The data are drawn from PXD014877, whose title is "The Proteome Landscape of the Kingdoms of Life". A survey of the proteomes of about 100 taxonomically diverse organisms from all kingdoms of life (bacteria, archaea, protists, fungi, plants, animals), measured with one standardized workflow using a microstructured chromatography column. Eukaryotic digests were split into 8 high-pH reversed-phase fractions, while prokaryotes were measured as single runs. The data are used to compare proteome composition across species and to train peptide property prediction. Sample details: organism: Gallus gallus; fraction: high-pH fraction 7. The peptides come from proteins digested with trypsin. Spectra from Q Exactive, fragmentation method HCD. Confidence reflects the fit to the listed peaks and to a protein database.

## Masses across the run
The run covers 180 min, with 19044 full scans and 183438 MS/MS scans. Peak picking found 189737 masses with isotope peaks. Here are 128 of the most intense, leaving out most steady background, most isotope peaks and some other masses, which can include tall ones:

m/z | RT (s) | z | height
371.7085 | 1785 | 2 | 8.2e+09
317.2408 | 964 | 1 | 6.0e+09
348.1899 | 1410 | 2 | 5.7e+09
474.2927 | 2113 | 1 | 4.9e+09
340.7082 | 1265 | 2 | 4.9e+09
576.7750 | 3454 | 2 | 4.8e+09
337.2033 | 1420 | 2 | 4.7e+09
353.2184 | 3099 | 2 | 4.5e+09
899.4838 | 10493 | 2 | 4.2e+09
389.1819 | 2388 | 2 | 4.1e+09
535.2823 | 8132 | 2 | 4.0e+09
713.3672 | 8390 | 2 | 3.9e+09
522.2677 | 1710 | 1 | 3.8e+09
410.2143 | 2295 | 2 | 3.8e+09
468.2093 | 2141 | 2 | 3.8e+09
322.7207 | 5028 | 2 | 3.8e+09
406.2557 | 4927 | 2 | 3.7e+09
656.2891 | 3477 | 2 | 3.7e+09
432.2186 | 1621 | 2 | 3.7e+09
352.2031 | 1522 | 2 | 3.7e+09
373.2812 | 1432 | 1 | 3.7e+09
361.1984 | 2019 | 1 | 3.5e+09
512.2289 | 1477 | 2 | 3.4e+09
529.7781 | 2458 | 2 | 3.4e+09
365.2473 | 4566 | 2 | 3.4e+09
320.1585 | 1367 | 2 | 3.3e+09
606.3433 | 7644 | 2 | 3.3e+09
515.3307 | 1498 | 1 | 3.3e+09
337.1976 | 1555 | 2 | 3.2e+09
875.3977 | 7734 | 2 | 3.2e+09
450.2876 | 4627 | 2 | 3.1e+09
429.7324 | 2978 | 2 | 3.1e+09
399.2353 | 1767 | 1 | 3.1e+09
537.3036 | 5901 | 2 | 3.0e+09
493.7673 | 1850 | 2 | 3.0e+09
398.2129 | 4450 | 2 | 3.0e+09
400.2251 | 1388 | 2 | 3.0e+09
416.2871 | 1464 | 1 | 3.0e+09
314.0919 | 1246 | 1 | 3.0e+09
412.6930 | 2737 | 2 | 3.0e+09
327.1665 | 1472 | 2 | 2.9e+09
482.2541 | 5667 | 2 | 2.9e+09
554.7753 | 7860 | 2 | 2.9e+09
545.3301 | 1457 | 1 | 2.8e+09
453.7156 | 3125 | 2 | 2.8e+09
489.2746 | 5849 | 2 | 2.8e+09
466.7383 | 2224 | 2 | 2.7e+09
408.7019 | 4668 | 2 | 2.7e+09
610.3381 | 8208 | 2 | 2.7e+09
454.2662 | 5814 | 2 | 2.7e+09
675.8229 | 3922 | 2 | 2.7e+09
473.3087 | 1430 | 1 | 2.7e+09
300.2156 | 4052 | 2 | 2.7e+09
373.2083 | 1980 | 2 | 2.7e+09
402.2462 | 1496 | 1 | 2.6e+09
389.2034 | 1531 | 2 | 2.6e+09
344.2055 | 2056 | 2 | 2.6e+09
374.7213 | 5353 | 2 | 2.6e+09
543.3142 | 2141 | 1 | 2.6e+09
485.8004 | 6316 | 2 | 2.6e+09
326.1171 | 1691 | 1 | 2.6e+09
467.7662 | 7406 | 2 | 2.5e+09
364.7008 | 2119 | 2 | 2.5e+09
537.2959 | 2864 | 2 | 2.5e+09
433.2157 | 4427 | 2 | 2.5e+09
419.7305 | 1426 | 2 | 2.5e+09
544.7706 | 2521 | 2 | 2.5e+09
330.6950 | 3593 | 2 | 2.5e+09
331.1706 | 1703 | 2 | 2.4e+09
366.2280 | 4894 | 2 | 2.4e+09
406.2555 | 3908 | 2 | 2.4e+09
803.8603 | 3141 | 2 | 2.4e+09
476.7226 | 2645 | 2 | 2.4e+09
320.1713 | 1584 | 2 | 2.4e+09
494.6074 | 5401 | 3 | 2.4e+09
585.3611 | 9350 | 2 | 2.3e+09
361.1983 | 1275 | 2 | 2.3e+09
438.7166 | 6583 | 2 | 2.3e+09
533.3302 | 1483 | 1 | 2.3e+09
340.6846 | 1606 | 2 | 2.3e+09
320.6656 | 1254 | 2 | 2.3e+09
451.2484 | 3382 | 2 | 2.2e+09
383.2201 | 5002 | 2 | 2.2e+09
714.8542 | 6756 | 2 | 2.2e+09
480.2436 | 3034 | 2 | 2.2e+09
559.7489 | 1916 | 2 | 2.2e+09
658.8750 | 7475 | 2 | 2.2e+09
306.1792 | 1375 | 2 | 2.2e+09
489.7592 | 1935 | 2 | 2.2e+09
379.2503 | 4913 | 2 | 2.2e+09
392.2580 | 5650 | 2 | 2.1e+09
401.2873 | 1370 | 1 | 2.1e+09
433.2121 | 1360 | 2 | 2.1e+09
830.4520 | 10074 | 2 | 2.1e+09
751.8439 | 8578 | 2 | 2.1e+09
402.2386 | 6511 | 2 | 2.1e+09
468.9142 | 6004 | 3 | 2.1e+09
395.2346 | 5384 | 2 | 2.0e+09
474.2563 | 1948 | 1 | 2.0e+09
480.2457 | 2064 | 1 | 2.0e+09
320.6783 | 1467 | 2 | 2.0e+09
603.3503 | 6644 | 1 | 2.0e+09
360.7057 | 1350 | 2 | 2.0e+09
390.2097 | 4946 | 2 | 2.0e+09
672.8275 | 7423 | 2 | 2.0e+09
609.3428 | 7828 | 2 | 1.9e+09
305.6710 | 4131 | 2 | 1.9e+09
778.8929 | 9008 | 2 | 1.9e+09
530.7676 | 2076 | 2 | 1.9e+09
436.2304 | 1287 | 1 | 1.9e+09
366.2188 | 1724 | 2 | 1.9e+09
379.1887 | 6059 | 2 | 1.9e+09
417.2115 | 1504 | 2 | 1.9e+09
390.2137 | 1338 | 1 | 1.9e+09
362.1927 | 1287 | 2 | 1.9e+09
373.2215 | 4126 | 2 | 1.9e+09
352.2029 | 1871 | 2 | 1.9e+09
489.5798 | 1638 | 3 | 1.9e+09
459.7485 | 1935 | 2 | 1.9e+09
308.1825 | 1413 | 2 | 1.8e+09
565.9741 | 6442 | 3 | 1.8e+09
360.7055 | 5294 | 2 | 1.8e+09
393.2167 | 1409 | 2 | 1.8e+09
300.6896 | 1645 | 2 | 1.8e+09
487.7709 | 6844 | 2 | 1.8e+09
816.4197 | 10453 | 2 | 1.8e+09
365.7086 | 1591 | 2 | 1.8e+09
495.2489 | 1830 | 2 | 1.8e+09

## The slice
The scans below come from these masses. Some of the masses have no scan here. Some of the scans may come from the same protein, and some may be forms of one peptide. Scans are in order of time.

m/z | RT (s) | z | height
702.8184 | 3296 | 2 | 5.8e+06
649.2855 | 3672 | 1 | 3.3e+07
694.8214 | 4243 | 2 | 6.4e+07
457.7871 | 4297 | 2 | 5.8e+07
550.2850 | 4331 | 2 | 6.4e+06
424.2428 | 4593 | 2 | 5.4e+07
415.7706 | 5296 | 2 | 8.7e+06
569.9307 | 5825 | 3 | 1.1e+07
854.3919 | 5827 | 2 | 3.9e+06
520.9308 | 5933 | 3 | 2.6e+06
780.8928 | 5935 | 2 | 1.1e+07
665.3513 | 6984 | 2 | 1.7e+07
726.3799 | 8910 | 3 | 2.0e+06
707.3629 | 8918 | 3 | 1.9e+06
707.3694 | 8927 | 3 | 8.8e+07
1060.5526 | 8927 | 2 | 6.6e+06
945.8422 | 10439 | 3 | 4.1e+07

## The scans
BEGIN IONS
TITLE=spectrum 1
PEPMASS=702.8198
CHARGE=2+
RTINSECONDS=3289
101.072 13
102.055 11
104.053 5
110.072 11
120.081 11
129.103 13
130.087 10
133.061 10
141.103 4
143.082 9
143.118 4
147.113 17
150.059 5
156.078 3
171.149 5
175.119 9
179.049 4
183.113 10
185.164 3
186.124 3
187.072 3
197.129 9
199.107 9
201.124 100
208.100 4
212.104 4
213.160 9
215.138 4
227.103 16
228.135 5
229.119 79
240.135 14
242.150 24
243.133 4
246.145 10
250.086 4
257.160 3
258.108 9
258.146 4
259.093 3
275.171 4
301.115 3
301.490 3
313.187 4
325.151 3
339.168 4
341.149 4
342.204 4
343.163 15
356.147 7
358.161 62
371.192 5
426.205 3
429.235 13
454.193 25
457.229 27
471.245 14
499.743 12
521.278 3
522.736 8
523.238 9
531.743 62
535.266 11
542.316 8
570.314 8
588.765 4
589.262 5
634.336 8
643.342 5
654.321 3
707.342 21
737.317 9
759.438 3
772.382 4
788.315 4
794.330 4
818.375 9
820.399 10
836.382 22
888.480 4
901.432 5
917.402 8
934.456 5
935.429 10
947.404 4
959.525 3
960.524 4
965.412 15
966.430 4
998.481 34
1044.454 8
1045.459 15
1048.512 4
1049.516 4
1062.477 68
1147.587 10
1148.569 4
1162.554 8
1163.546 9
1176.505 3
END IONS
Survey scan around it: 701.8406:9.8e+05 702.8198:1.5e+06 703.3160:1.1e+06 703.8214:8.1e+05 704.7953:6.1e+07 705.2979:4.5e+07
Fragment annotation:
| m/z | ion |
|---|---|
| 147.113 | y1 +K |
| 275.171 | y2 +Q |
| 521.278 | y4 +M(ox)V |
| 707.342 | y6 +GE |
| 836.382 | y7 +E |
| 1062.477 | y9 +PE |
| 531.743 | y9++ |
| 588.765 | y10++ +N |
| 229.119 | b2 +DL |
| 343.163 | b3 +N |
| 129.103 | y1-H2O |
| 130.087 | y1-NH3 |
| 257.160 | y2-H2O |
| 258.146 | y2-NH3 |
| 643.342 | y6-CH4SO |
| 772.382 | y7-CH4SO |
| 818.375 | y7-H2O |
| 901.432 | y8-CH4SO |
| 998.481 | y9-CH4SO |
| 1045.459 | y9-NH3 |
| 499.743 | y9-CH4SO++ |
| 522.736 | y9-H2O++ |
| 325.151 | b3-H2O |
| 737.317 | b7-H2O |
| 201.124 | a2 |
| 187.072 | internal EG |
| 199.107 | internal PE-CO |
| 212.104 | internal NP |
| 227.103 | internal PE |
| 228.135 | internal LN |
| 259.093 | internal EE |
| 356.147 | internal PEE |
| 101.072 | Q immonium |
| 102.055 | E immonium |
| 104.053 | M immonium |
| 523.238 | y9-H2O++ isotope |
| 589.262 | y10++ isotope |
Proposed sequence: DLNPEEGEM(ox)VQK [confident, 99%]

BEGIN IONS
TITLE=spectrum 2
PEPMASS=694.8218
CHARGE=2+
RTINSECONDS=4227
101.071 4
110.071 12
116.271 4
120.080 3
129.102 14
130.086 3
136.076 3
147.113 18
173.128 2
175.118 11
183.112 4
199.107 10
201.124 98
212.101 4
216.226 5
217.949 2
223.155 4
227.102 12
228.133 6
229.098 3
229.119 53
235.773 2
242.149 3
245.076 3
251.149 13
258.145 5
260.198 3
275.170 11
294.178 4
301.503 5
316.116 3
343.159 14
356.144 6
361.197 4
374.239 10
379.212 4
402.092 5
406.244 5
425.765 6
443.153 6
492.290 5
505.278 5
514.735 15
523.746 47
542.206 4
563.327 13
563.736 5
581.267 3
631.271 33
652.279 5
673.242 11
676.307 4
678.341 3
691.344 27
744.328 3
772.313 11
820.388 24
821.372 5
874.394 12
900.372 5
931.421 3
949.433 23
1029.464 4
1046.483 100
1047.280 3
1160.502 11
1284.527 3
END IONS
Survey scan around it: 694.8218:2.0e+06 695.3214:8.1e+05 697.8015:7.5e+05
Against scan 1, the neutral mass is about 16.00 Da lighter. Shared peaks include that scan's b2, b3, y1 and y2. Moved by the same mass, divided by the ion's charge: scan 1's y4 to 505.278, y6 to 691.344, y7 to 820.388, y9 to 1046.483, y9++ to 523.746.
Fragment annotation:
| m/z | ion |
|---|---|
| 147.113 | y1 +K |
| 275.170 | y2 +Q |
| 374.239 | y3 +V |
| 505.278 | y4 +M |
| 691.344 | y6 +GE |
| 820.388 | y7 +E |
| 949.433 | y8 +E |
| 1046.483 | y9 +P |
| 523.746 | y9++ |
| 229.119 | b2 +DL |
| 343.159 | b3 +N |
| 129.102 | y1-H2O |
| 130.086 | y1-NH3 |
| 258.145 | y2-NH3 |
| 931.421 | y8-H2O |
| 1029.464 | y9-NH3 |
| 514.735 | y9-H2O++ |
| 201.124 | a2 |
| 199.107 | internal PE-CO |
| 212.101 | internal NP |
| 227.102 | internal PE |
| 228.133 | internal LN |
| 316.116 | internal EEG |
| 356.144 | internal PEE |
| 542.206 | internal PEEGE |
| 101.071 | Q immonium |
Proposed sequence: DLNPEEGEMVQK [confident, 99%]

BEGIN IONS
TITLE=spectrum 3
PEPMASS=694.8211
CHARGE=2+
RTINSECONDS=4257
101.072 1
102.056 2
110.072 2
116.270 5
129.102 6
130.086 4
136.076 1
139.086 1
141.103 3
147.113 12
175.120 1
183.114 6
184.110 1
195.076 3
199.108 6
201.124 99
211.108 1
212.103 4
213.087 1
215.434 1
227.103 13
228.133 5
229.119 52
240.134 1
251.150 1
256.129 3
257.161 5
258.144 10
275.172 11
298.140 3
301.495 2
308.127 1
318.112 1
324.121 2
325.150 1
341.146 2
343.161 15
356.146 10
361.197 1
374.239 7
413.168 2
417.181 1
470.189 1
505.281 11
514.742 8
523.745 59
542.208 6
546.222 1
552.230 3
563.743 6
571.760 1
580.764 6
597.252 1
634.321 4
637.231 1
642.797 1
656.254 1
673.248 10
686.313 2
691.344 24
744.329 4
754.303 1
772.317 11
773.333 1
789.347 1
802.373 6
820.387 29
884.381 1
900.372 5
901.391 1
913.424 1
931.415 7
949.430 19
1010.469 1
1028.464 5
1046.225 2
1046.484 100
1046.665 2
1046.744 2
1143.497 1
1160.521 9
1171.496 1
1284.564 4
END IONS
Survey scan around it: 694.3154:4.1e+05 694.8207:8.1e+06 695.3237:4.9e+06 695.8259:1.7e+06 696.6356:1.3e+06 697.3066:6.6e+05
The same precursor as scan 2. The peaks in common include scan 2's y2, y3, y4, y6, y7, y8, y9 and y9++.
Fragment annotation:
| m/z | ion |
|---|---|
| 147.113 | y1 +K |
| 275.172 | y2 +Q |
| 374.239 | y3 +V |
| 505.281 | y4 +M |
| 634.321 | y5 +E |
| 691.344 | y6 +G |
| 820.387 | y7 +E |
| 949.430 | y8 +E |
| 1046.484 | y9 +P |
| 523.745 | y9++ |
| 1160.521 | y10 +N |
| 580.764 | y10++ |
| 229.119 | b2 +DL |
| 343.161 | b3 +N |
| 129.102 | y1-H2O |
| 130.086 | y1-NH3 |
| 257.161 | y2-H2O |
| 258.144 | y2-NH3 |
| 802.373 | y7-H2O |
| 931.415 | y8-H2O |
| 1028.464 | y9-H2O |
| 514.742 | y9-H2O++ |
| 1143.497 | y10-NH3 |
| 571.760 | y10-H2O++ |
| 211.108 | b2-H2O |
| 325.150 | b3-H2O |
| 552.230 | b5-NH3 |
| 201.124 | a2 |
| 686.313 | precursor-NH3++ |
| 184.110 | internal NP-CO |
| 199.108 | internal PE-CO |
| 212.103 | internal NP |
| 227.103 | internal PE |
| 228.133 | internal LN |
| 318.112 | internal GEM |
| 341.146 | internal NPE |
| 356.146 | internal PEE |
| 413.168 | internal PEEG |
| 417.181 | internal GEMV |
| 470.189 | internal NPEE |
| 542.208 | internal PEEGE |
| 673.248 | internal PEEGEM |
| 101.072 | Q immonium |
| 102.056 | E immonium |
Proposed sequence: DLNPEEGEMVQK [confident, 99%]

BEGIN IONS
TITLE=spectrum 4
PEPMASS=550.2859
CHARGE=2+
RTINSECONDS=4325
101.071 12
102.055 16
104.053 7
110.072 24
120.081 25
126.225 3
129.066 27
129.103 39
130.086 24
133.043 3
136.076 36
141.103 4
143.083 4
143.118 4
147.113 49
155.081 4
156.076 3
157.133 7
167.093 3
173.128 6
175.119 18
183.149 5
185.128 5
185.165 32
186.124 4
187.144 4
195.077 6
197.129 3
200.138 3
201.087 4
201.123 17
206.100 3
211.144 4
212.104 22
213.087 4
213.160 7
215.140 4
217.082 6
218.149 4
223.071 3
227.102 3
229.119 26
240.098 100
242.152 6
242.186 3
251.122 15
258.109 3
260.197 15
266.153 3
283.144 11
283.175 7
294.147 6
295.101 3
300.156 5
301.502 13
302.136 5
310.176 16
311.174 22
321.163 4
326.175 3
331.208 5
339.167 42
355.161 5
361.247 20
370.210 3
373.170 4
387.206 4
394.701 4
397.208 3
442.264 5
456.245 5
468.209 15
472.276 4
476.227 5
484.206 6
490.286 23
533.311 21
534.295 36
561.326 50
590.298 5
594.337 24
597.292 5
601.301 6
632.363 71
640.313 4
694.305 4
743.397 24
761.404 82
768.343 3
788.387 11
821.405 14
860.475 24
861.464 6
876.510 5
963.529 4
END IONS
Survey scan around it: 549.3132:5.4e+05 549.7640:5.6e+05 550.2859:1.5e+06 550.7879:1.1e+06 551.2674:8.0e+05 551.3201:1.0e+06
Fragment annotation:
| m/z | ion |
|---|---|
| 147.113 | y1 +K |
| 260.197 | y2 +I |
| 361.247 | y3 +T |
| 490.286 | y4 +E |
| 561.326 | y5 +A |
| 632.363 | y6 +A |
| 761.404 | y7 +E |
| 860.475 | y8 +V |
| 240.098 | b2 +(pyro)-QQ |
| 339.167 | b3 +V |
| 468.209 | b4 +E |
| 129.103 | y1-H2O |
| 130.086 | y1-NH3 |
| 242.186 | y2-H2O |
| 472.276 | y4-H2O |
| 743.397 | y7-H2O |
| 223.071 | b2-NH3 |
| 212.104 | a2 |
| 311.174 | a3 |
| 143.083 | internal AA |
| 187.144 | internal TI-CO |
| 197.129 | internal TI-H2O |
| 201.087 | internal EA |
| 201.123 | internal VE-CO |
| 215.140 | internal TI |
| 229.119 | internal VE |
| 300.156 | internal VEA |
| 302.136 | internal AET |
| 373.170 | internal AAET |
| 101.071 | Q immonium |
| 102.055 | E immonium |
Proposed sequence: (pyro)-QQVEAAETIK [confident, 99%]

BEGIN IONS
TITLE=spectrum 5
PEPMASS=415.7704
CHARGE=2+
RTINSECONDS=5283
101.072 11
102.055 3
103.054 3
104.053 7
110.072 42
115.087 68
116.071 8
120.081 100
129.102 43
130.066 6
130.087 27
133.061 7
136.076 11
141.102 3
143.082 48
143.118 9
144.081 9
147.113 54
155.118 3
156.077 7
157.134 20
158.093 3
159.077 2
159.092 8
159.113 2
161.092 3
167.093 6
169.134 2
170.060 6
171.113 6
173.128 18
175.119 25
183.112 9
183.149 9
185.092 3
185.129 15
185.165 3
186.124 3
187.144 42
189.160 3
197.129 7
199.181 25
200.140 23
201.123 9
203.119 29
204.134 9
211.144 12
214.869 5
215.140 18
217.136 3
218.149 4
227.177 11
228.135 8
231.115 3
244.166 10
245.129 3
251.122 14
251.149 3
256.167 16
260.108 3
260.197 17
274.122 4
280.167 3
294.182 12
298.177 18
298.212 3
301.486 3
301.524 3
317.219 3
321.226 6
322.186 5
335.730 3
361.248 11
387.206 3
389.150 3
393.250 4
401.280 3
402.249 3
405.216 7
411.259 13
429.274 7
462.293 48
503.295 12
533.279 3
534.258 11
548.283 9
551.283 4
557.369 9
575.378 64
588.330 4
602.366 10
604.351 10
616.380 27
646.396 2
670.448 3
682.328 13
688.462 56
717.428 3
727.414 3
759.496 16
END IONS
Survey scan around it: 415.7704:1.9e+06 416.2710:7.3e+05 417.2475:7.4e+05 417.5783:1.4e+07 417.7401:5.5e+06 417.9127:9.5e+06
Fragment annotation:
| m/z | ion |
|---|---|
| 147.113 | y1 +K |
| 260.197 | y2 +I |
| 361.248 | y3 +T |
| 462.293 | y4 +T |
| 575.378 | y5 +L |
| 688.462 | y6 +L |
| 759.496 | y7 +A |
| 143.082 | b2 +AA |
| 256.167 | b3 +L |
| 129.102 | y1-H2O |
| 130.087 | y1-NH3 |
| 557.369 | y5-H2O |
| 670.448 | y6-H2O |
| 335.730 | y6-H2O++ |
| 115.087 | a2 |
| 298.212 | internal ALL |
| 429.274 | internal LLTT |
Proposed sequence: AALLTTIK [confident, 99%]

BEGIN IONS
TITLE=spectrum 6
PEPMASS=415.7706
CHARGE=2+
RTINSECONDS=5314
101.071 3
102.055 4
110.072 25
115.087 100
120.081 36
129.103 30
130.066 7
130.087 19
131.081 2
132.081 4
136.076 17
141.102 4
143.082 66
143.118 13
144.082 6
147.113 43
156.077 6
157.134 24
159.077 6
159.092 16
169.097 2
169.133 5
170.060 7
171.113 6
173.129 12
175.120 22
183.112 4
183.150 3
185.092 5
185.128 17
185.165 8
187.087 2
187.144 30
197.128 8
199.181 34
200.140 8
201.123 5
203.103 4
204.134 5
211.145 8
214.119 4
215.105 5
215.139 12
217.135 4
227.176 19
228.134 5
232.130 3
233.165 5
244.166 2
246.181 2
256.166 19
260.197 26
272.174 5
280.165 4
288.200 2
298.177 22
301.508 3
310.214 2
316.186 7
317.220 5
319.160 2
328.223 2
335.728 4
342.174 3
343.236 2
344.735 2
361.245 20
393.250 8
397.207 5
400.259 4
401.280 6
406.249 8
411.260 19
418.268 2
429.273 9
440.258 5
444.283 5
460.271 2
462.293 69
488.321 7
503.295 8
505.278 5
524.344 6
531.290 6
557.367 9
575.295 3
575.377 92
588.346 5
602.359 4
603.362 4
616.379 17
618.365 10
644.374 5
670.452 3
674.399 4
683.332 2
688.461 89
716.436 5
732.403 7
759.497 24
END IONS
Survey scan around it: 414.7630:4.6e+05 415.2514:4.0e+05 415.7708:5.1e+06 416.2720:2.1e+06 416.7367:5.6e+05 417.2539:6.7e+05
The same precursor as scan 5. Recurring here: scan 5's b3, y1, y2, y3, y4, y5, y6 and y7.
Fragment annotation:
| m/z | ion |
|---|---|
| 147.113 | y1 +K |
| 260.197 | y2 +I |
| 361.245 | y3 +T |
| 462.293 | y4 +T |
| 575.377 | y5 +L |
| 688.461 | y6 +L |
| 344.735 | y6++ |
| 759.497 | y7 +A |
| 143.082 | b2 +AA |
| 256.166 | b3 +L |
| 129.103 | y1-H2O |
| 130.087 | y1-NH3 |
| 343.236 | y3-H2O |
| 444.283 | y4-H2O |
| 557.367 | y5-H2O |
| 670.452 | y6-H2O |
| 335.728 | y6-H2O++ |
| 115.087 | a2 |
| 157.134 | internal AL-CO |
| 185.092 | internal TT-H2O |
| 185.128 | internal AL |
| 187.144 | internal LT-CO |
| 197.128 | internal LT-H2O |
| 199.181 | internal LL-CO |
| 203.103 | internal TT |
| 215.139 | internal LT |
| 227.176 | internal LL |
| 298.177 | internal LTT-H2O |
| 310.214 | internal LLT-H2O |
| 316.186 | internal LTT |
| 328.223 | internal LLT |
| 429.273 | internal LLTT |
Proposed sequence: AALLTTIK [confident, 99%]

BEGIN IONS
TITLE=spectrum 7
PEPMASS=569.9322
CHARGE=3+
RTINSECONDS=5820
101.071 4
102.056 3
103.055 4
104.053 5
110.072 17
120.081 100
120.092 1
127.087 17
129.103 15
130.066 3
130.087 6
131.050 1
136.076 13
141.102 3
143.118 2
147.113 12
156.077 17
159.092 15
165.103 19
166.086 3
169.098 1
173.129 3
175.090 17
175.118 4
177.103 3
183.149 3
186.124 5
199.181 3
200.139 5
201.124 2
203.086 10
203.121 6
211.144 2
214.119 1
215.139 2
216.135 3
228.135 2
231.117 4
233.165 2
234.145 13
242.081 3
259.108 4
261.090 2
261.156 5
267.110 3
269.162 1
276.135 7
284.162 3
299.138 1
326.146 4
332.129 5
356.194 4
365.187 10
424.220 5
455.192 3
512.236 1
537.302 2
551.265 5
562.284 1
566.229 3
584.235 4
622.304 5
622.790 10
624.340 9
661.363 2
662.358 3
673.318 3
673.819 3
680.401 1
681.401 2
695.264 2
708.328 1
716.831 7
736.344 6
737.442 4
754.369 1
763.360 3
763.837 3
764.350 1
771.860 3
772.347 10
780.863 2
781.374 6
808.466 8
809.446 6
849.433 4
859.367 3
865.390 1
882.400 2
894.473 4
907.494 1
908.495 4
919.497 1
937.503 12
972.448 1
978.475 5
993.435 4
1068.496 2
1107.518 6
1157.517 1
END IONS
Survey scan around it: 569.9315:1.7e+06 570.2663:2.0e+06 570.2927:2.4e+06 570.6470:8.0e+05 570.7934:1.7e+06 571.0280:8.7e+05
Fragment annotation:
| m/z | ion |
|---|---|
| 147.113 | y1 +K |
| 234.145 | y2 +S |
| 365.187 | y3 +M |
| 551.265 | y4 +W |
| 622.304 | y5 +A |
| 736.344 | y6 +N |
| 849.433 | y7 +L |
| 978.475 | y8 +E |
| 1107.518 | y9 +E |
| 622.790 | y10++ +H |
| 673.318 | y11++ +T |
| 716.831 | y12++ +S |
| 780.863 | y13++ +Q |
| 276.135 | b2 +FQ |
| 859.367 | b7 |
| 972.448 | b8 +L |
| 1157.517 | b10 +NA |
| 129.103 | y1-H2O |
| 130.087 | y1-NH3 |
| 216.135 | y2-H2O |
| 708.328 | y12-NH3++ |
| 771.860 | y13-H2O++ |
| 259.108 | b2-NH3 |
| 772.347 | b13-H2O++ |
| 200.139 | internal LN-CO |
| 228.135 | internal LN |
| 267.110 | internal HE |
| 326.146 | internal STH |
| 455.192 | internal STHE |
| 101.071 | Q immonium |
| 102.056 | E immonium |
| 104.053 | M immonium |
| 110.072 | H immonium |
| 120.081 | F immonium |
| 159.092 | W immonium |
| 673.819 | y11++ isotope |
Proposed sequence: FQSTHEELNAWMSK [confident, 99%]
Another precursor seems to contribute: AMEALSLYNK/2 at m/z 570.29, with b2 203.086, y2 261.156, b3 332.129, y3 424.220, y4 537.302, y5 624.340, y8 937.503

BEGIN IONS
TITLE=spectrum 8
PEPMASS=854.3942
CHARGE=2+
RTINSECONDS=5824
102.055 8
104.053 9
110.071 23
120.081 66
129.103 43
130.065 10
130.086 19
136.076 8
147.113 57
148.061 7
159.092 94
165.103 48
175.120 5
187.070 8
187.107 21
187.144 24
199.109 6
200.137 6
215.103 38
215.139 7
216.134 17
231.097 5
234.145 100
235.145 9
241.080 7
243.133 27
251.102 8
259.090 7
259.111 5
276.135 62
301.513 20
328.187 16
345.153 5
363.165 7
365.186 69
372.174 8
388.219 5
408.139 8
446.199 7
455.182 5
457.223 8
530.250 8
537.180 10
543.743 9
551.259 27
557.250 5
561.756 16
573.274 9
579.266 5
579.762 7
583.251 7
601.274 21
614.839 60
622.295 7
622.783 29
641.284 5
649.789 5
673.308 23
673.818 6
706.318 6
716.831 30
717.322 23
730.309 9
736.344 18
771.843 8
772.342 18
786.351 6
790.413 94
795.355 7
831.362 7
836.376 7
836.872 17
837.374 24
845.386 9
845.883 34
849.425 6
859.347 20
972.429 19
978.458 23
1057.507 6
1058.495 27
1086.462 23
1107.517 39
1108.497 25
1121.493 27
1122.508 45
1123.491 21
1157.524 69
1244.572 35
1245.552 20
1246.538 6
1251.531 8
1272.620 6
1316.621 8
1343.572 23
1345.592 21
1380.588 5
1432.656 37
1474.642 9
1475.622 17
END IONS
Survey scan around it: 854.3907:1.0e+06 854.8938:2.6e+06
The same neutral mass as scan 7, in a different charge state and at about the same time. Recurring here: that scan's y5, y6, y7, y8, y9, y10++, y11++ and y12++.
Fragment annotation:
| m/z | ion |
|---|---|
| 147.113 | y1 +K |
| 234.145 | y2 +S |
| 365.186 | y3 +M |
| 551.259 | y4 +W |
| 622.295 | y5 +A |
| 736.344 | y6 +N |
| 849.425 | y7 +L |
| 978.458 | y8 +E |
| 1107.517 | y9 +E |
| 1244.572 | y10 +H |
| 622.783 | y10++ |
| 673.308 | y11++ +T |
| 1432.656 | y12 +S |
| 716.831 | y12++ |
| 276.135 | b2 +FQ |
| 363.165 | b3 +S |
| 601.274 | b5 +TH |
| 730.309 | b6 +E |
| 859.347 | b7 +E |
| 972.429 | b8 +L |
| 543.743 | b9++ +N |
| 1157.524 | b10 +A |
| 579.266 | b10++ |
| 1474.642 | b12 +WM |
| 129.103 | y1-H2O |
| 130.086 | y1-NH3 |
| 216.134 | y2-H2O |
| 771.843 | y13-H2O++ |
| 259.111 | b2-NH3 |
| 345.153 | b3-H2O |
| 446.199 | b4-H2O |
| 583.251 | b5-H2O |
| 772.342 | b13-H2O++ |
| 573.274 | a5 |
| 831.362 | a7 |
| 845.386 | precursor-H2O++ |
| 845.883 | precursor-NH3++ |
| 215.139 | internal EL-CO |
| 243.133 | internal EL |
| 372.174 | internal EEL |
| 102.055 | E immonium |
| 104.053 | M immonium |
| 110.071 | H immonium |
| 120.081 | F immonium |
| 159.092 | W immonium |
Proposed sequence: FQSTHEELNAWMSK [confident, 99%]

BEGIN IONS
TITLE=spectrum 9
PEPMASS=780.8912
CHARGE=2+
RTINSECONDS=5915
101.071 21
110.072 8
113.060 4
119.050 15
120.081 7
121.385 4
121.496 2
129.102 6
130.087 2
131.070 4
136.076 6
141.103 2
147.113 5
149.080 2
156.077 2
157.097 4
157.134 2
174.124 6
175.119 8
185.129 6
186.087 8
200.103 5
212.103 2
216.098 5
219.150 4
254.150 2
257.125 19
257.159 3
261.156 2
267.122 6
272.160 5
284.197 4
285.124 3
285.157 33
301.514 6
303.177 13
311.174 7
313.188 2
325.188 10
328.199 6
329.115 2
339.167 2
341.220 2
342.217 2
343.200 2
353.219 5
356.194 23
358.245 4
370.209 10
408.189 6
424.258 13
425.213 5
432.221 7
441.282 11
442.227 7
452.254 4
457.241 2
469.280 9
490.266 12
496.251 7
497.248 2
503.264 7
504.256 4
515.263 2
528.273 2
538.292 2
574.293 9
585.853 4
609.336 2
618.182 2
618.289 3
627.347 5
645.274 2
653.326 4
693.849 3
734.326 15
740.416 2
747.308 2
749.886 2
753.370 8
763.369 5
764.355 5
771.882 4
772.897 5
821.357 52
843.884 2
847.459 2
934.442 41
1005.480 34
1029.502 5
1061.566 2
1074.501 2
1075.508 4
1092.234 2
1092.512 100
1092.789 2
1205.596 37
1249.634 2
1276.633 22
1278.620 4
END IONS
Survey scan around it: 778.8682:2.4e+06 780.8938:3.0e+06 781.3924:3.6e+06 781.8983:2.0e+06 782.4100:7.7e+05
Fragment annotation:
| m/z | ion |
|---|---|
| 175.119 | y1 +R |
| 303.177 | y2 +Q |
| 432.221 | y3 +E |
| 574.293 | y5 +AA |
| 734.326 | y6 +C(cam) |
| 821.357 | y7 +S |
| 934.442 | y8 +L |
| 1005.480 | y9 +A |
| 1092.512 | y10 +S |
| 1205.596 | y11 +L |
| 1276.633 | y12 +A |
| 157.097 | b2 +VG |
| 285.157 | b3 +Q |
| 356.194 | b4 +A |
| 469.280 | b5 +L |
| 627.347 | b7 +SA |
| 1074.501 | y10-H2O |
| 693.849 | y13-H2O++ |
| 339.167 | b4-NH3 |
| 452.254 | b5-NH3 |
| 609.336 | b7-H2O |
| 129.102 | a2 |
| 257.159 | a3 |
| 328.199 | a4 |
| 441.282 | a5 |
| 771.882 | precursor-H2O++ |
| 157.134 | internal AL-CO |
| 185.129 | internal AL |
| 186.087 | internal GQ |
| 200.103 | internal QA |
| 254.150 | internal ALS-H2O |
| 257.125 | internal GQA |
| 272.160 | internal ALS |
| 313.188 | internal QAL |
| 343.200 | internal ALSA |
| 370.209 | internal GQAL |
| 101.071 | Q immonium |
Proposed sequence: VGQALSALSC(cam)AAEQR [confident, 99%]

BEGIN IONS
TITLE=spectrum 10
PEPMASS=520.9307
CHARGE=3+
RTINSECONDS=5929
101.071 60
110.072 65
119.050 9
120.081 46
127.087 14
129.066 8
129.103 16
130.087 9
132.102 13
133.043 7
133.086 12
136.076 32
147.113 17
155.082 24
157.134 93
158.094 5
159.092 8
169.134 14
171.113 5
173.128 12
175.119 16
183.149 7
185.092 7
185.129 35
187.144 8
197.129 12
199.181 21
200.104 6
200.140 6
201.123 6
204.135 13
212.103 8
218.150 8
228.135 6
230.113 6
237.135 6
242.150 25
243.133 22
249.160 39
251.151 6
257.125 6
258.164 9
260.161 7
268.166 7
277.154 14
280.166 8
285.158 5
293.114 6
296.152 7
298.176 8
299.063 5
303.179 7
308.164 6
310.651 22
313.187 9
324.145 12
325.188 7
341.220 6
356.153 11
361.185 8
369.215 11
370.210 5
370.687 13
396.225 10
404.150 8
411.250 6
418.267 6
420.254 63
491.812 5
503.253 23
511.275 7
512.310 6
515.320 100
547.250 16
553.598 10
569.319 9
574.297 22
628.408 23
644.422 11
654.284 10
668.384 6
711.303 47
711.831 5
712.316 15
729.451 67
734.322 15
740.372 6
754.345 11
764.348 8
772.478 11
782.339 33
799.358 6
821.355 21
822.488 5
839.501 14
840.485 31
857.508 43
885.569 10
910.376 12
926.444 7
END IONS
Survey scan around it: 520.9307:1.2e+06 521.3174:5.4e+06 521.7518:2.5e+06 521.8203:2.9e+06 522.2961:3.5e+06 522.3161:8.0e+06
Same neutral mass as scan 9, in a different charge state and at about the same time. Shared peaks include that scan's b3, y1, y2, y5, y6 and y7.
Fragment annotation:
| m/z | ion |
|---|---|
| 175.119 | y1 +R |
| 303.179 | y2 +Q |
| 503.253 | y4 +AE |
| 574.297 | y5 +A |
| 734.322 | y6 +C(cam) |
| 821.355 | y7 +S |
| 285.158 | b3 +VGQ |
| 158.094 | y1-NH3 |
| 129.103 | a2 |
| 101.071 | Q immonium |
| 133.043 | C(cam) immonium |
Proposed sequence: VGQALSALSC(cam)AAEQR [probable, 90%]

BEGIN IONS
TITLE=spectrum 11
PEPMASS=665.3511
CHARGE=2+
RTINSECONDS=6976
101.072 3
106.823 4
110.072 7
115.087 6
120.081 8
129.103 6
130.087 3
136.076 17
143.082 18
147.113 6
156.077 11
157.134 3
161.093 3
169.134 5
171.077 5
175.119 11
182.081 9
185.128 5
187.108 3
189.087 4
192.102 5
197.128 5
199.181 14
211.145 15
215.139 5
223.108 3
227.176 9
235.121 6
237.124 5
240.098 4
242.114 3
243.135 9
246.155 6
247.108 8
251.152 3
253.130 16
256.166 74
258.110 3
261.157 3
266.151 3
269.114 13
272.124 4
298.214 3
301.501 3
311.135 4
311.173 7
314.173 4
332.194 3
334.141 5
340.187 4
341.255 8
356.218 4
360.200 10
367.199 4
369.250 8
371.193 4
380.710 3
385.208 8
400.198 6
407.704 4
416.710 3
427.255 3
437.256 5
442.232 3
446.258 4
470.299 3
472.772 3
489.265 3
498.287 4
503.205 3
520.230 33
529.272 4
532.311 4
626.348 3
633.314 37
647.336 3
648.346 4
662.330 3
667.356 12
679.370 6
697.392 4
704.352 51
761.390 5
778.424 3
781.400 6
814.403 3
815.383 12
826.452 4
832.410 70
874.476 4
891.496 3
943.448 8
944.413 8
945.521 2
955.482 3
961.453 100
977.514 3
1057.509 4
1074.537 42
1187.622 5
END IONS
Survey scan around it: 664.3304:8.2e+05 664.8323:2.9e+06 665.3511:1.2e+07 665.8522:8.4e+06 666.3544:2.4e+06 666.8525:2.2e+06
Fragment annotation:
| m/z | ion |
|---|---|
| 175.119 | y1 +R |
| 246.155 | y2 +A |
| 360.200 | y3 +N |
| 520.230 | y4 +C(cam) |
| 633.314 | y5 +L |
| 704.352 | y6 +A |
| 832.410 | y7 +Q |
| 416.710 | y7++ |
| 961.453 | y8 +E |
| 1074.537 | y9 +L |
| 1187.622 | y10 +L |
| 143.082 | b2 +AA |
| 256.166 | b3 +L |
| 369.250 | b4 +L |
| 626.348 | b6 +EQ |
| 697.392 | b7 +A |
| 503.205 | y4-NH3 |
| 815.383 | y7-NH3 |
| 943.448 | y8-H2O |
| 1057.509 | y9-NH3 |
| 115.087 | a2 |
| 341.255 | a4 |
| 157.134 | internal AL-CO |
| 185.128 | internal AL |
| 199.181 | internal LL-CO |
| 215.139 | internal LE-CO |
| 227.176 | internal LL |
| 240.098 | internal EQ-H2O |
| 243.135 | internal LE |
| 258.110 | internal EQ |
| 298.214 | internal ALL |
| 356.218 | internal LLE |
| 371.193 | internal LEQ |
| 427.255 | internal ALLE |
| 442.232 | internal LEQA |
| 101.072 | Q immonium |
Proposed sequence: AALLEQALC(cam)NAR [confident, 99%]

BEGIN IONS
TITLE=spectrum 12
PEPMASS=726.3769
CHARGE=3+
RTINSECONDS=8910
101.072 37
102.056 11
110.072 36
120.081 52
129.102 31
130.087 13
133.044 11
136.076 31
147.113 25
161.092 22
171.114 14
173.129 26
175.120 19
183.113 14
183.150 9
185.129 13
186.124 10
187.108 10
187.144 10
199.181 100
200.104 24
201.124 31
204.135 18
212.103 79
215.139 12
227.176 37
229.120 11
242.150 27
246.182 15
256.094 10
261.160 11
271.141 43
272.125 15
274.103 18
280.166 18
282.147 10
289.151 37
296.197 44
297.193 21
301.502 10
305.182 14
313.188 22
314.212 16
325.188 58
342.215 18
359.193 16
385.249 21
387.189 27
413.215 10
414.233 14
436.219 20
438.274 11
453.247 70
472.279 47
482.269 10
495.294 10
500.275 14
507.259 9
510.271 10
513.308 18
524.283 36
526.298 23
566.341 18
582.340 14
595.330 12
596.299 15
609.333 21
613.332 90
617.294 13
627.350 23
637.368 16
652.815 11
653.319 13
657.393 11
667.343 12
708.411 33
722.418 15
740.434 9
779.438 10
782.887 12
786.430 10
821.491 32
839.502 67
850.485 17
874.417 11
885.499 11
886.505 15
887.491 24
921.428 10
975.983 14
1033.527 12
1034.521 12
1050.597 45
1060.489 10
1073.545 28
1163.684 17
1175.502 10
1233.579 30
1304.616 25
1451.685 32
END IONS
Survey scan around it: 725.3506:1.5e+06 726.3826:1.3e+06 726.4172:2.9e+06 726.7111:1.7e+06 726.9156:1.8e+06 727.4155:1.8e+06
Fragment annotation:
| m/z | ion |
|---|---|
| 147.113 | y1 +K |
| 246.182 | y2 +V |
| 472.279 | y4 +PE |
| 657.393 | y5 +K(cam) |
| 786.430 | y6 +E |
| 887.491 | y7 +T |
| 1073.545 | y9 +GE |
| 1233.579 | y10 +C(cam) |
| 617.294 | y10++ |
| 1304.616 | y11 +A |
| 652.815 | y11++ |
| 1451.685 | y12 +F |
| 782.887 | y13++ +I |
| 975.983 | y17++ |
| 227.176 | b2 +LL |
| 385.249 | b4 +GT |
| 500.275 | b5 +D |
| 129.102 | y1-H2O |
| 130.087 | y1-NH3 |
| 482.269 | b5-H2O |
| 199.181 | a2 |
| 256.094 | internal GTD-H2O |
| 274.103 | internal GTD |
| 387.189 | internal LGTD |
| 102.056 | E immonium |
| 120.081 | F immonium |
| 133.044 | C(cam) immonium |
| 653.319 | y11++ isotope |
Proposed sequence: LLGTDLIFAC(cam)GETEK(cam)PEVK [probable, 90%]

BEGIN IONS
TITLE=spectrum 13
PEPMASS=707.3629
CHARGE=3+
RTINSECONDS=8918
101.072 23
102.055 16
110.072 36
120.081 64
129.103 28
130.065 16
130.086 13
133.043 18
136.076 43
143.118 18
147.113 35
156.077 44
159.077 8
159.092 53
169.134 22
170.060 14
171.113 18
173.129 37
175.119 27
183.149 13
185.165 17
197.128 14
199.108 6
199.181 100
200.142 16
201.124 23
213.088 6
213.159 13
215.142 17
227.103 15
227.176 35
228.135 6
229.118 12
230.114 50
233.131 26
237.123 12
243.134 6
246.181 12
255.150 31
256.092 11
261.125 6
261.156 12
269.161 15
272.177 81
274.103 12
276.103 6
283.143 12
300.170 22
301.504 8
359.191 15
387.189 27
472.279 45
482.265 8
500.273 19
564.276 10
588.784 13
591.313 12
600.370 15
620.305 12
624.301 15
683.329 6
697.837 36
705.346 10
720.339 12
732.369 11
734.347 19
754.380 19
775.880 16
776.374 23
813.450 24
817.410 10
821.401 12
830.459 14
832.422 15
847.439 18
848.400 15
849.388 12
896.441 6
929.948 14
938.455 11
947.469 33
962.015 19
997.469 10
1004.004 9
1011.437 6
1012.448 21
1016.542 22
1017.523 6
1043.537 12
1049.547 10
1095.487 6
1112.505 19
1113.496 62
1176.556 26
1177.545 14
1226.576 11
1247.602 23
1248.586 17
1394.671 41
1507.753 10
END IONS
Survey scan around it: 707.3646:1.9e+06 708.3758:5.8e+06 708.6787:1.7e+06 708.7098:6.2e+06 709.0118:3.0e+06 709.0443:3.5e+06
Relative to scan 12, the neutral mass is about 57.04 Da lighter. Recurring here: that scan's b2, b5, y1, y2 and y4. Shifted by that mass, divided by the ion's charge: that scan's y7 to 830.459, y10 to 1176.556, y10++ to 588.784, y11 to 1247.602, y11++ to 624.301.
Fragment annotation:
| m/z | ion |
|---|---|
| 147.113 | y1 +K |
| 246.181 | y2 +V |
| 472.279 | y4 +PE |
| 600.370 | y5 +K |
| 830.459 | y7 +TE |
| 1016.542 | y9 +GE |
| 1176.556 | y10 +C(cam) |
| 588.784 | y10++ |
| 1247.602 | y11 +A |
| 624.301 | y11++ |
| 1394.671 | y12 +F |
| 697.837 | y12++ |
| 1507.753 | y13 +I |
| 754.380 | y13++ |
| 947.469 | y17++ |
| 1004.004 | y18++ +L |
| 227.176 | b2 +LL |
| 500.273 | b5 +GTD |
| 129.103 | y1-H2O |
| 130.086 | y1-NH3 |
| 813.450 | y7-NH3 |
| 938.455 | y17-H2O++ |
| 482.265 | b5-H2O |
| 199.181 | a2 |
| 256.092 | internal GTD-H2O |
| 274.103 | internal GTD |
| 359.191 | internal TEK |
| 387.189 | internal LGTD |
| 102.055 | E immonium |
| 120.081 | F immonium |
| 133.043 | C(cam) immonium |
Proposed sequence: LLGTDLIFAC(cam)GETEKPEVK [probable, 90%]

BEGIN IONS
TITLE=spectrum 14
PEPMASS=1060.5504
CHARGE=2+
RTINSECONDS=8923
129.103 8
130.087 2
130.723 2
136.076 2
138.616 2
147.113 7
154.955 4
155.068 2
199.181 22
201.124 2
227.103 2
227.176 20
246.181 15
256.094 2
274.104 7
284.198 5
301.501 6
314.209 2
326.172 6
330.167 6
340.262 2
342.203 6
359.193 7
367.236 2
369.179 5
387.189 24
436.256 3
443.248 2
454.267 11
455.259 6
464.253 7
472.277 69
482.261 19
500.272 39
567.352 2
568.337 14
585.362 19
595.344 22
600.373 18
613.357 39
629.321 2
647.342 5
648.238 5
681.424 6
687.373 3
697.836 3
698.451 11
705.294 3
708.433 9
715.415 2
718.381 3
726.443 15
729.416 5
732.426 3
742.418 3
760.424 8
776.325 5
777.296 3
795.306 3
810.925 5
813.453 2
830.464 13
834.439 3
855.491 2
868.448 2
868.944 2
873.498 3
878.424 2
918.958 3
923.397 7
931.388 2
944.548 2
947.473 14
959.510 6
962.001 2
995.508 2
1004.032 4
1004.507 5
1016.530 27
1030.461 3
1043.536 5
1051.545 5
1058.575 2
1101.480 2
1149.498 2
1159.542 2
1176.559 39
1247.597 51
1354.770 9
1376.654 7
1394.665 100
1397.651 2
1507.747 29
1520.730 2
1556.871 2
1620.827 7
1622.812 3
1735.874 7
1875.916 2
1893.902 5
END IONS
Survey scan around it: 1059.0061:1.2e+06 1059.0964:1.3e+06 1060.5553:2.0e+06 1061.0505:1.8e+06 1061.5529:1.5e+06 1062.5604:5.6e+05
The same neutral mass as scan 13, in a different charge state and at about the same time. Recurring here: scan 13's y7, y9, y10, y11, y12, y12++, y13 and y17++.
Fragment annotation:
| m/z | ion |
|---|---|
| 147.113 | y1 +K |
| 246.181 | y2 +V |
| 472.277 | y4 +PE |
| 600.373 | y5 +K |
| 729.416 | y6 +E |
| 830.464 | y7 +T |
| 959.510 | y8 +E |
| 1016.530 | y9 +G |
| 1176.559 | y10 +C(cam) |
| 1247.597 | y11 +A |
| 1394.665 | y12 +F |
| 697.836 | y12++ |
| 1507.747 | y13 +I |
| 1620.827 | y14 +L |
| 810.925 | y14++ |
| 1735.874 | y15 +D |
| 918.958 | y16++ +T |
| 947.473 | y17++ +G |
| 227.176 | b2 +LL |
| 284.198 | b3 +G |
| 500.272 | b5 +TD |
| 613.357 | b6 +L |
| 726.443 | b7 +I |
| 944.548 | b9 +FA |
| 1520.730 | b14 |
| 129.103 | y1-H2O |
| 130.087 | y1-NH3 |
| 454.267 | y4-H2O |
| 1159.542 | y10-NH3 |
| 1376.654 | y12-H2O |
| 1875.916 | y17-H2O |
| 995.508 | y18-NH3++ |
| 367.236 | b4-H2O |
| 482.261 | b5-H2O |
| 595.344 | b6-H2O |
| 708.433 | b7-H2O |
| 855.491 | b8-H2O |
| 199.181 | a2 |
| 585.362 | a6 |
| 698.451 | a7 |
| 1051.545 | precursor-H2O++ |
| 227.103 | internal PE |
| 256.094 | internal GTD-H2O |
| 274.104 | internal GTD |
| 326.172 | internal PEV |
| 330.167 | internal TDL |
| 342.203 | internal DLI |
| 359.193 | internal TEK |
| 387.189 | internal LGTD |
| 443.248 | internal TDLI |
Proposed sequence: LLGTDLIFAC(cam)GETEKPEVK [confident, 99%]

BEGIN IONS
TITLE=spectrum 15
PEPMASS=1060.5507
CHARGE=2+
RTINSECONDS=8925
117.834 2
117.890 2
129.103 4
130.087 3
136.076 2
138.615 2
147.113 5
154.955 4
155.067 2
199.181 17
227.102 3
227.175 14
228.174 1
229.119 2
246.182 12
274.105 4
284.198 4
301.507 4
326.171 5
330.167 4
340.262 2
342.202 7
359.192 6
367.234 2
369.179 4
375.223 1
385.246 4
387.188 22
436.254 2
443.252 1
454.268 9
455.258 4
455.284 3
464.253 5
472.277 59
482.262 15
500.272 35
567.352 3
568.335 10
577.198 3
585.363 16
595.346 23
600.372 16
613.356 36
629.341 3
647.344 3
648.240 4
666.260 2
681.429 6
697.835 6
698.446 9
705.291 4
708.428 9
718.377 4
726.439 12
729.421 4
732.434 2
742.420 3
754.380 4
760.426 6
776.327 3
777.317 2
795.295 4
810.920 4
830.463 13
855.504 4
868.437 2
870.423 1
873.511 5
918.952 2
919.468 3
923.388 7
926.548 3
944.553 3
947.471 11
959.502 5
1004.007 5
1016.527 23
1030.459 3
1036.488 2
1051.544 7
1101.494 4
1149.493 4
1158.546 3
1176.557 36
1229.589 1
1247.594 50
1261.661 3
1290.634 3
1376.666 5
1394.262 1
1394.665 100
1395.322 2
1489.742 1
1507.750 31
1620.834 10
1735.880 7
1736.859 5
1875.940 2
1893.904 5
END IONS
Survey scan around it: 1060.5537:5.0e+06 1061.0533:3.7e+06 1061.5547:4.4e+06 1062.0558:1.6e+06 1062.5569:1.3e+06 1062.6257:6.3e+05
Same precursor as scan 14 and at about the same time. Recurring here: scan 14's y11, y12, y12++, y13, y14, y14++, y16++ and y17++.
Fragment annotation:
| m/z | ion |
|---|---|
| 147.113 | y1 +K |
| 246.182 | y2 +V |
| 375.223 | y3 +E |
| 472.277 | y4 +P |
| 600.372 | y5 +K |
| 729.421 | y6 +E |
| 830.463 | y7 +T |
| 959.502 | y8 +E |
| 1016.527 | y9 +G |
| 1176.557 | y10 +C(cam) |
| 1247.594 | y11 +A |
| 1394.665 | y12 +F |
| 697.835 | y12++ |
| 1507.750 | y13 +I |
| 754.380 | y13++ |
| 1620.834 | y14 +L |
| 810.920 | y14++ |
| 868.437 | y15++ +D |
| 918.952 | y16++ +T |
| 947.471 | y17++ +G |
| 1004.007 | y18++ +L |
| 227.175 | b2 +LL |
| 284.198 | b3 +G |
| 385.246 | b4 +T |
| 500.272 | b5 +D |
| 613.356 | b6 +L |
| 726.439 | b7 +I |
| 873.511 | b8 +F |
| 944.553 | b9 +A |
| 1290.634 | b12 +C(cam)GE |
| 129.103 | y1-H2O |
| 130.087 | y1-NH3 |
| 454.268 | y4-H2O |
| 1158.546 | y10-H2O |
| 1229.589 | y11-H2O |
| 1376.666 | y12-H2O |
| 1489.742 | y13-H2O |
| 1875.940 | y17-H2O |
| 367.234 | b4-H2O |
| 482.262 | b5-H2O |
| 595.346 | b6-H2O |
| 708.428 | b7-H2O |
| 855.504 | b8-H2O |
| 199.181 | a2 |
| 585.363 | a6 |
| 698.446 | a7 |
| 1051.544 | precursor-H2O++ |
| 227.102 | internal PE |
| 229.119 | internal DL |
| 274.105 | internal GTD |
| 326.171 | internal PEV |
| 330.167 | internal TDL |
| 342.202 | internal DLI |
| 359.192 | internal TEK |
| 387.188 | internal LGTD |
| 443.252 | internal TDLI |
Proposed sequence: LLGTDLIFAC(cam)GETEKPEVK [confident, 99%]

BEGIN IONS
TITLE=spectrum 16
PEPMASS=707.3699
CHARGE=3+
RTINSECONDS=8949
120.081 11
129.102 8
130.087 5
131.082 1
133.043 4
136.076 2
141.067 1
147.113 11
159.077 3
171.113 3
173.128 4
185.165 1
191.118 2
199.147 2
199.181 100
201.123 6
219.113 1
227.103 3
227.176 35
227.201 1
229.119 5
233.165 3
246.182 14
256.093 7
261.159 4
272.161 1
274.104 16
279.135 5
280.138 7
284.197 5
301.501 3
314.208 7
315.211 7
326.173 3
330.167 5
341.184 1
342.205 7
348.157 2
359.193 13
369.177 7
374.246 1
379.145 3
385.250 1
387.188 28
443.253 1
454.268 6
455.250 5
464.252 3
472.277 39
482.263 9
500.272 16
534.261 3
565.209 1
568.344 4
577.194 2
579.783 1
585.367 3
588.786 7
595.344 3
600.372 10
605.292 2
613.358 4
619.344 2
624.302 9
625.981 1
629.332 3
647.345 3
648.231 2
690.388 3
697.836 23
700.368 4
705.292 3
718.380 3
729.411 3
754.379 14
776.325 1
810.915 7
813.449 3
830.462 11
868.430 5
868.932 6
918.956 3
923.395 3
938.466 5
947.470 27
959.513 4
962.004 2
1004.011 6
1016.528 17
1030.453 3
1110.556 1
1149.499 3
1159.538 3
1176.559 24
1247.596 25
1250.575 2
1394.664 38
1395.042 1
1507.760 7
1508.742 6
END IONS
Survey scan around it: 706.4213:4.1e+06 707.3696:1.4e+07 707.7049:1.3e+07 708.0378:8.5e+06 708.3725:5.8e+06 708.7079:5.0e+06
The same neutral mass as scan 15, in a different charge state and at about the same time. Shared peaks include scan 15's y12++, y13, y13++, y14++, y15++, y16++, y17++ and y18++.
Fragment annotation:
| m/z | ion |
|---|---|
| 147.113 | y1 +K |
| 246.182 | y2 +V |
| 472.277 | y4 +PE |
| 600.372 | y5 +K |
| 729.411 | y6 +E |
| 830.462 | y7 +T |
| 959.513 | y8 +E |
| 1016.528 | y9 +G |
| 1176.559 | y10 +C(cam) |
| 588.786 | y10++ |
| 1247.596 | y11 +A |
| 624.302 | y11++ |
| 1394.664 | y12 +F |
| 697.836 | y12++ |
| 1507.760 | y13 +I |
| 754.379 | y13++ |
| 810.915 | y14++ +L |
| 868.430 | y15++ +D |
| 918.956 | y16++ +T |
| 947.470 | y17++ +G |
| 1004.011 | y18++ +L |
| 227.176 | b2 +LL |
| 284.197 | b3 +G |
| 385.250 | b4 +T |
| 500.272 | b5 +D |
| 613.358 | b6 +L |
| 129.102 | y1-H2O |
| 130.087 | y1-NH3 |
| 454.268 | y4-H2O |
| 455.250 | y4-NH3 |
| 1159.538 | y10-NH3 |
| 579.783 | y10-H2O++ |
| 938.466 | y17-H2O++ |
| 482.263 | b5-H2O |
| 595.344 | b6-H2O |
| 199.181 | a2 |
| 131.082 | internal GT-CO |
| 141.067 | internal GT-H2O |
| 159.077 | internal GT |
| 171.113 | internal LG |
| 191.118 | internal FA-CO |
| 201.123 | internal DL-CO |
| 219.113 | internal FA |
| 227.103 | internal PE |
| 229.119 | internal DL |
| 233.165 | internal IF-CO |
| 256.093 | internal GTD-H2O |
| 261.159 | internal IF |
| 272.161 | internal LGT |
| 274.104 | internal GTD |
| 326.173 | internal PEV |
| 330.167 | internal TDL |
| 341.184 | internal TEK-H2O |
| 342.205 | internal DLI |
| 359.193 | internal TEK |
| 374.246 | internal LIF |
| 379.145 | internal FAC(cam) |
| 387.188 | internal LGTD |
| 443.253 | internal TDLI |
| 120.081 | F immonium |
| 133.043 | C(cam) immonium |
| 868.932 | y15++ isotope |
Proposed sequence: LLGTDLIFAC(cam)GETEKPEVK [confident, 99%]

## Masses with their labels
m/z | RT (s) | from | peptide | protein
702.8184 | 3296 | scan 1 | DLNPEEGEM(ox)VQK | MACF1
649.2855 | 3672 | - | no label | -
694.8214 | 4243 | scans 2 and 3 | DLNPEEGEMVQK | MACF1
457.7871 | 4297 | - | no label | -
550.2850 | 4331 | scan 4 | (pyro)-QQVEAAETIK | MACF1
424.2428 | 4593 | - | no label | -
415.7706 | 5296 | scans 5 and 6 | AALLTTIK | MACF1
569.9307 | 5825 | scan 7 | FQSTHEELNAWMSK | MACF1
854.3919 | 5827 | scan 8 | FQSTHEELNAWMSK | MACF1
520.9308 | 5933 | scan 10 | VGQALSALSC(cam)AAEQR | MACF1
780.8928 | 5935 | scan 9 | VGQALSALSC(cam)AAEQR | MACF1
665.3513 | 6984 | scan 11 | AALLEQALC(cam)NAR | MACF1
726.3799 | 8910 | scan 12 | LLGTDLIFAC(cam)GETEK(cam)PEVK | MACF1
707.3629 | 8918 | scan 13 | LLGTDLIFAC(cam)GETEKPEVK | MACF1
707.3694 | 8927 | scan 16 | LLGTDLIFAC(cam)GETEKPEVK | MACF1
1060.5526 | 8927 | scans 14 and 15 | LLGTDLIFAC(cam)GETEKPEVK | MACF1
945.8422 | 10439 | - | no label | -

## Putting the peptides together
- Scans 1, 2, 3, 4, 5, 6, 7, 8, 9, 10, 11, 12, 13, 14, 15 and 16: 7 peptides of Microtubule actin crosslinking factor 1 (MACF1, A0A8V0Z4R2). These scans cover residues 5399-5413, 5437-5448, 5559-5572, 5841-5852, 6003-6010, 6031-6040 and 6055-6073 of its 7412 residues.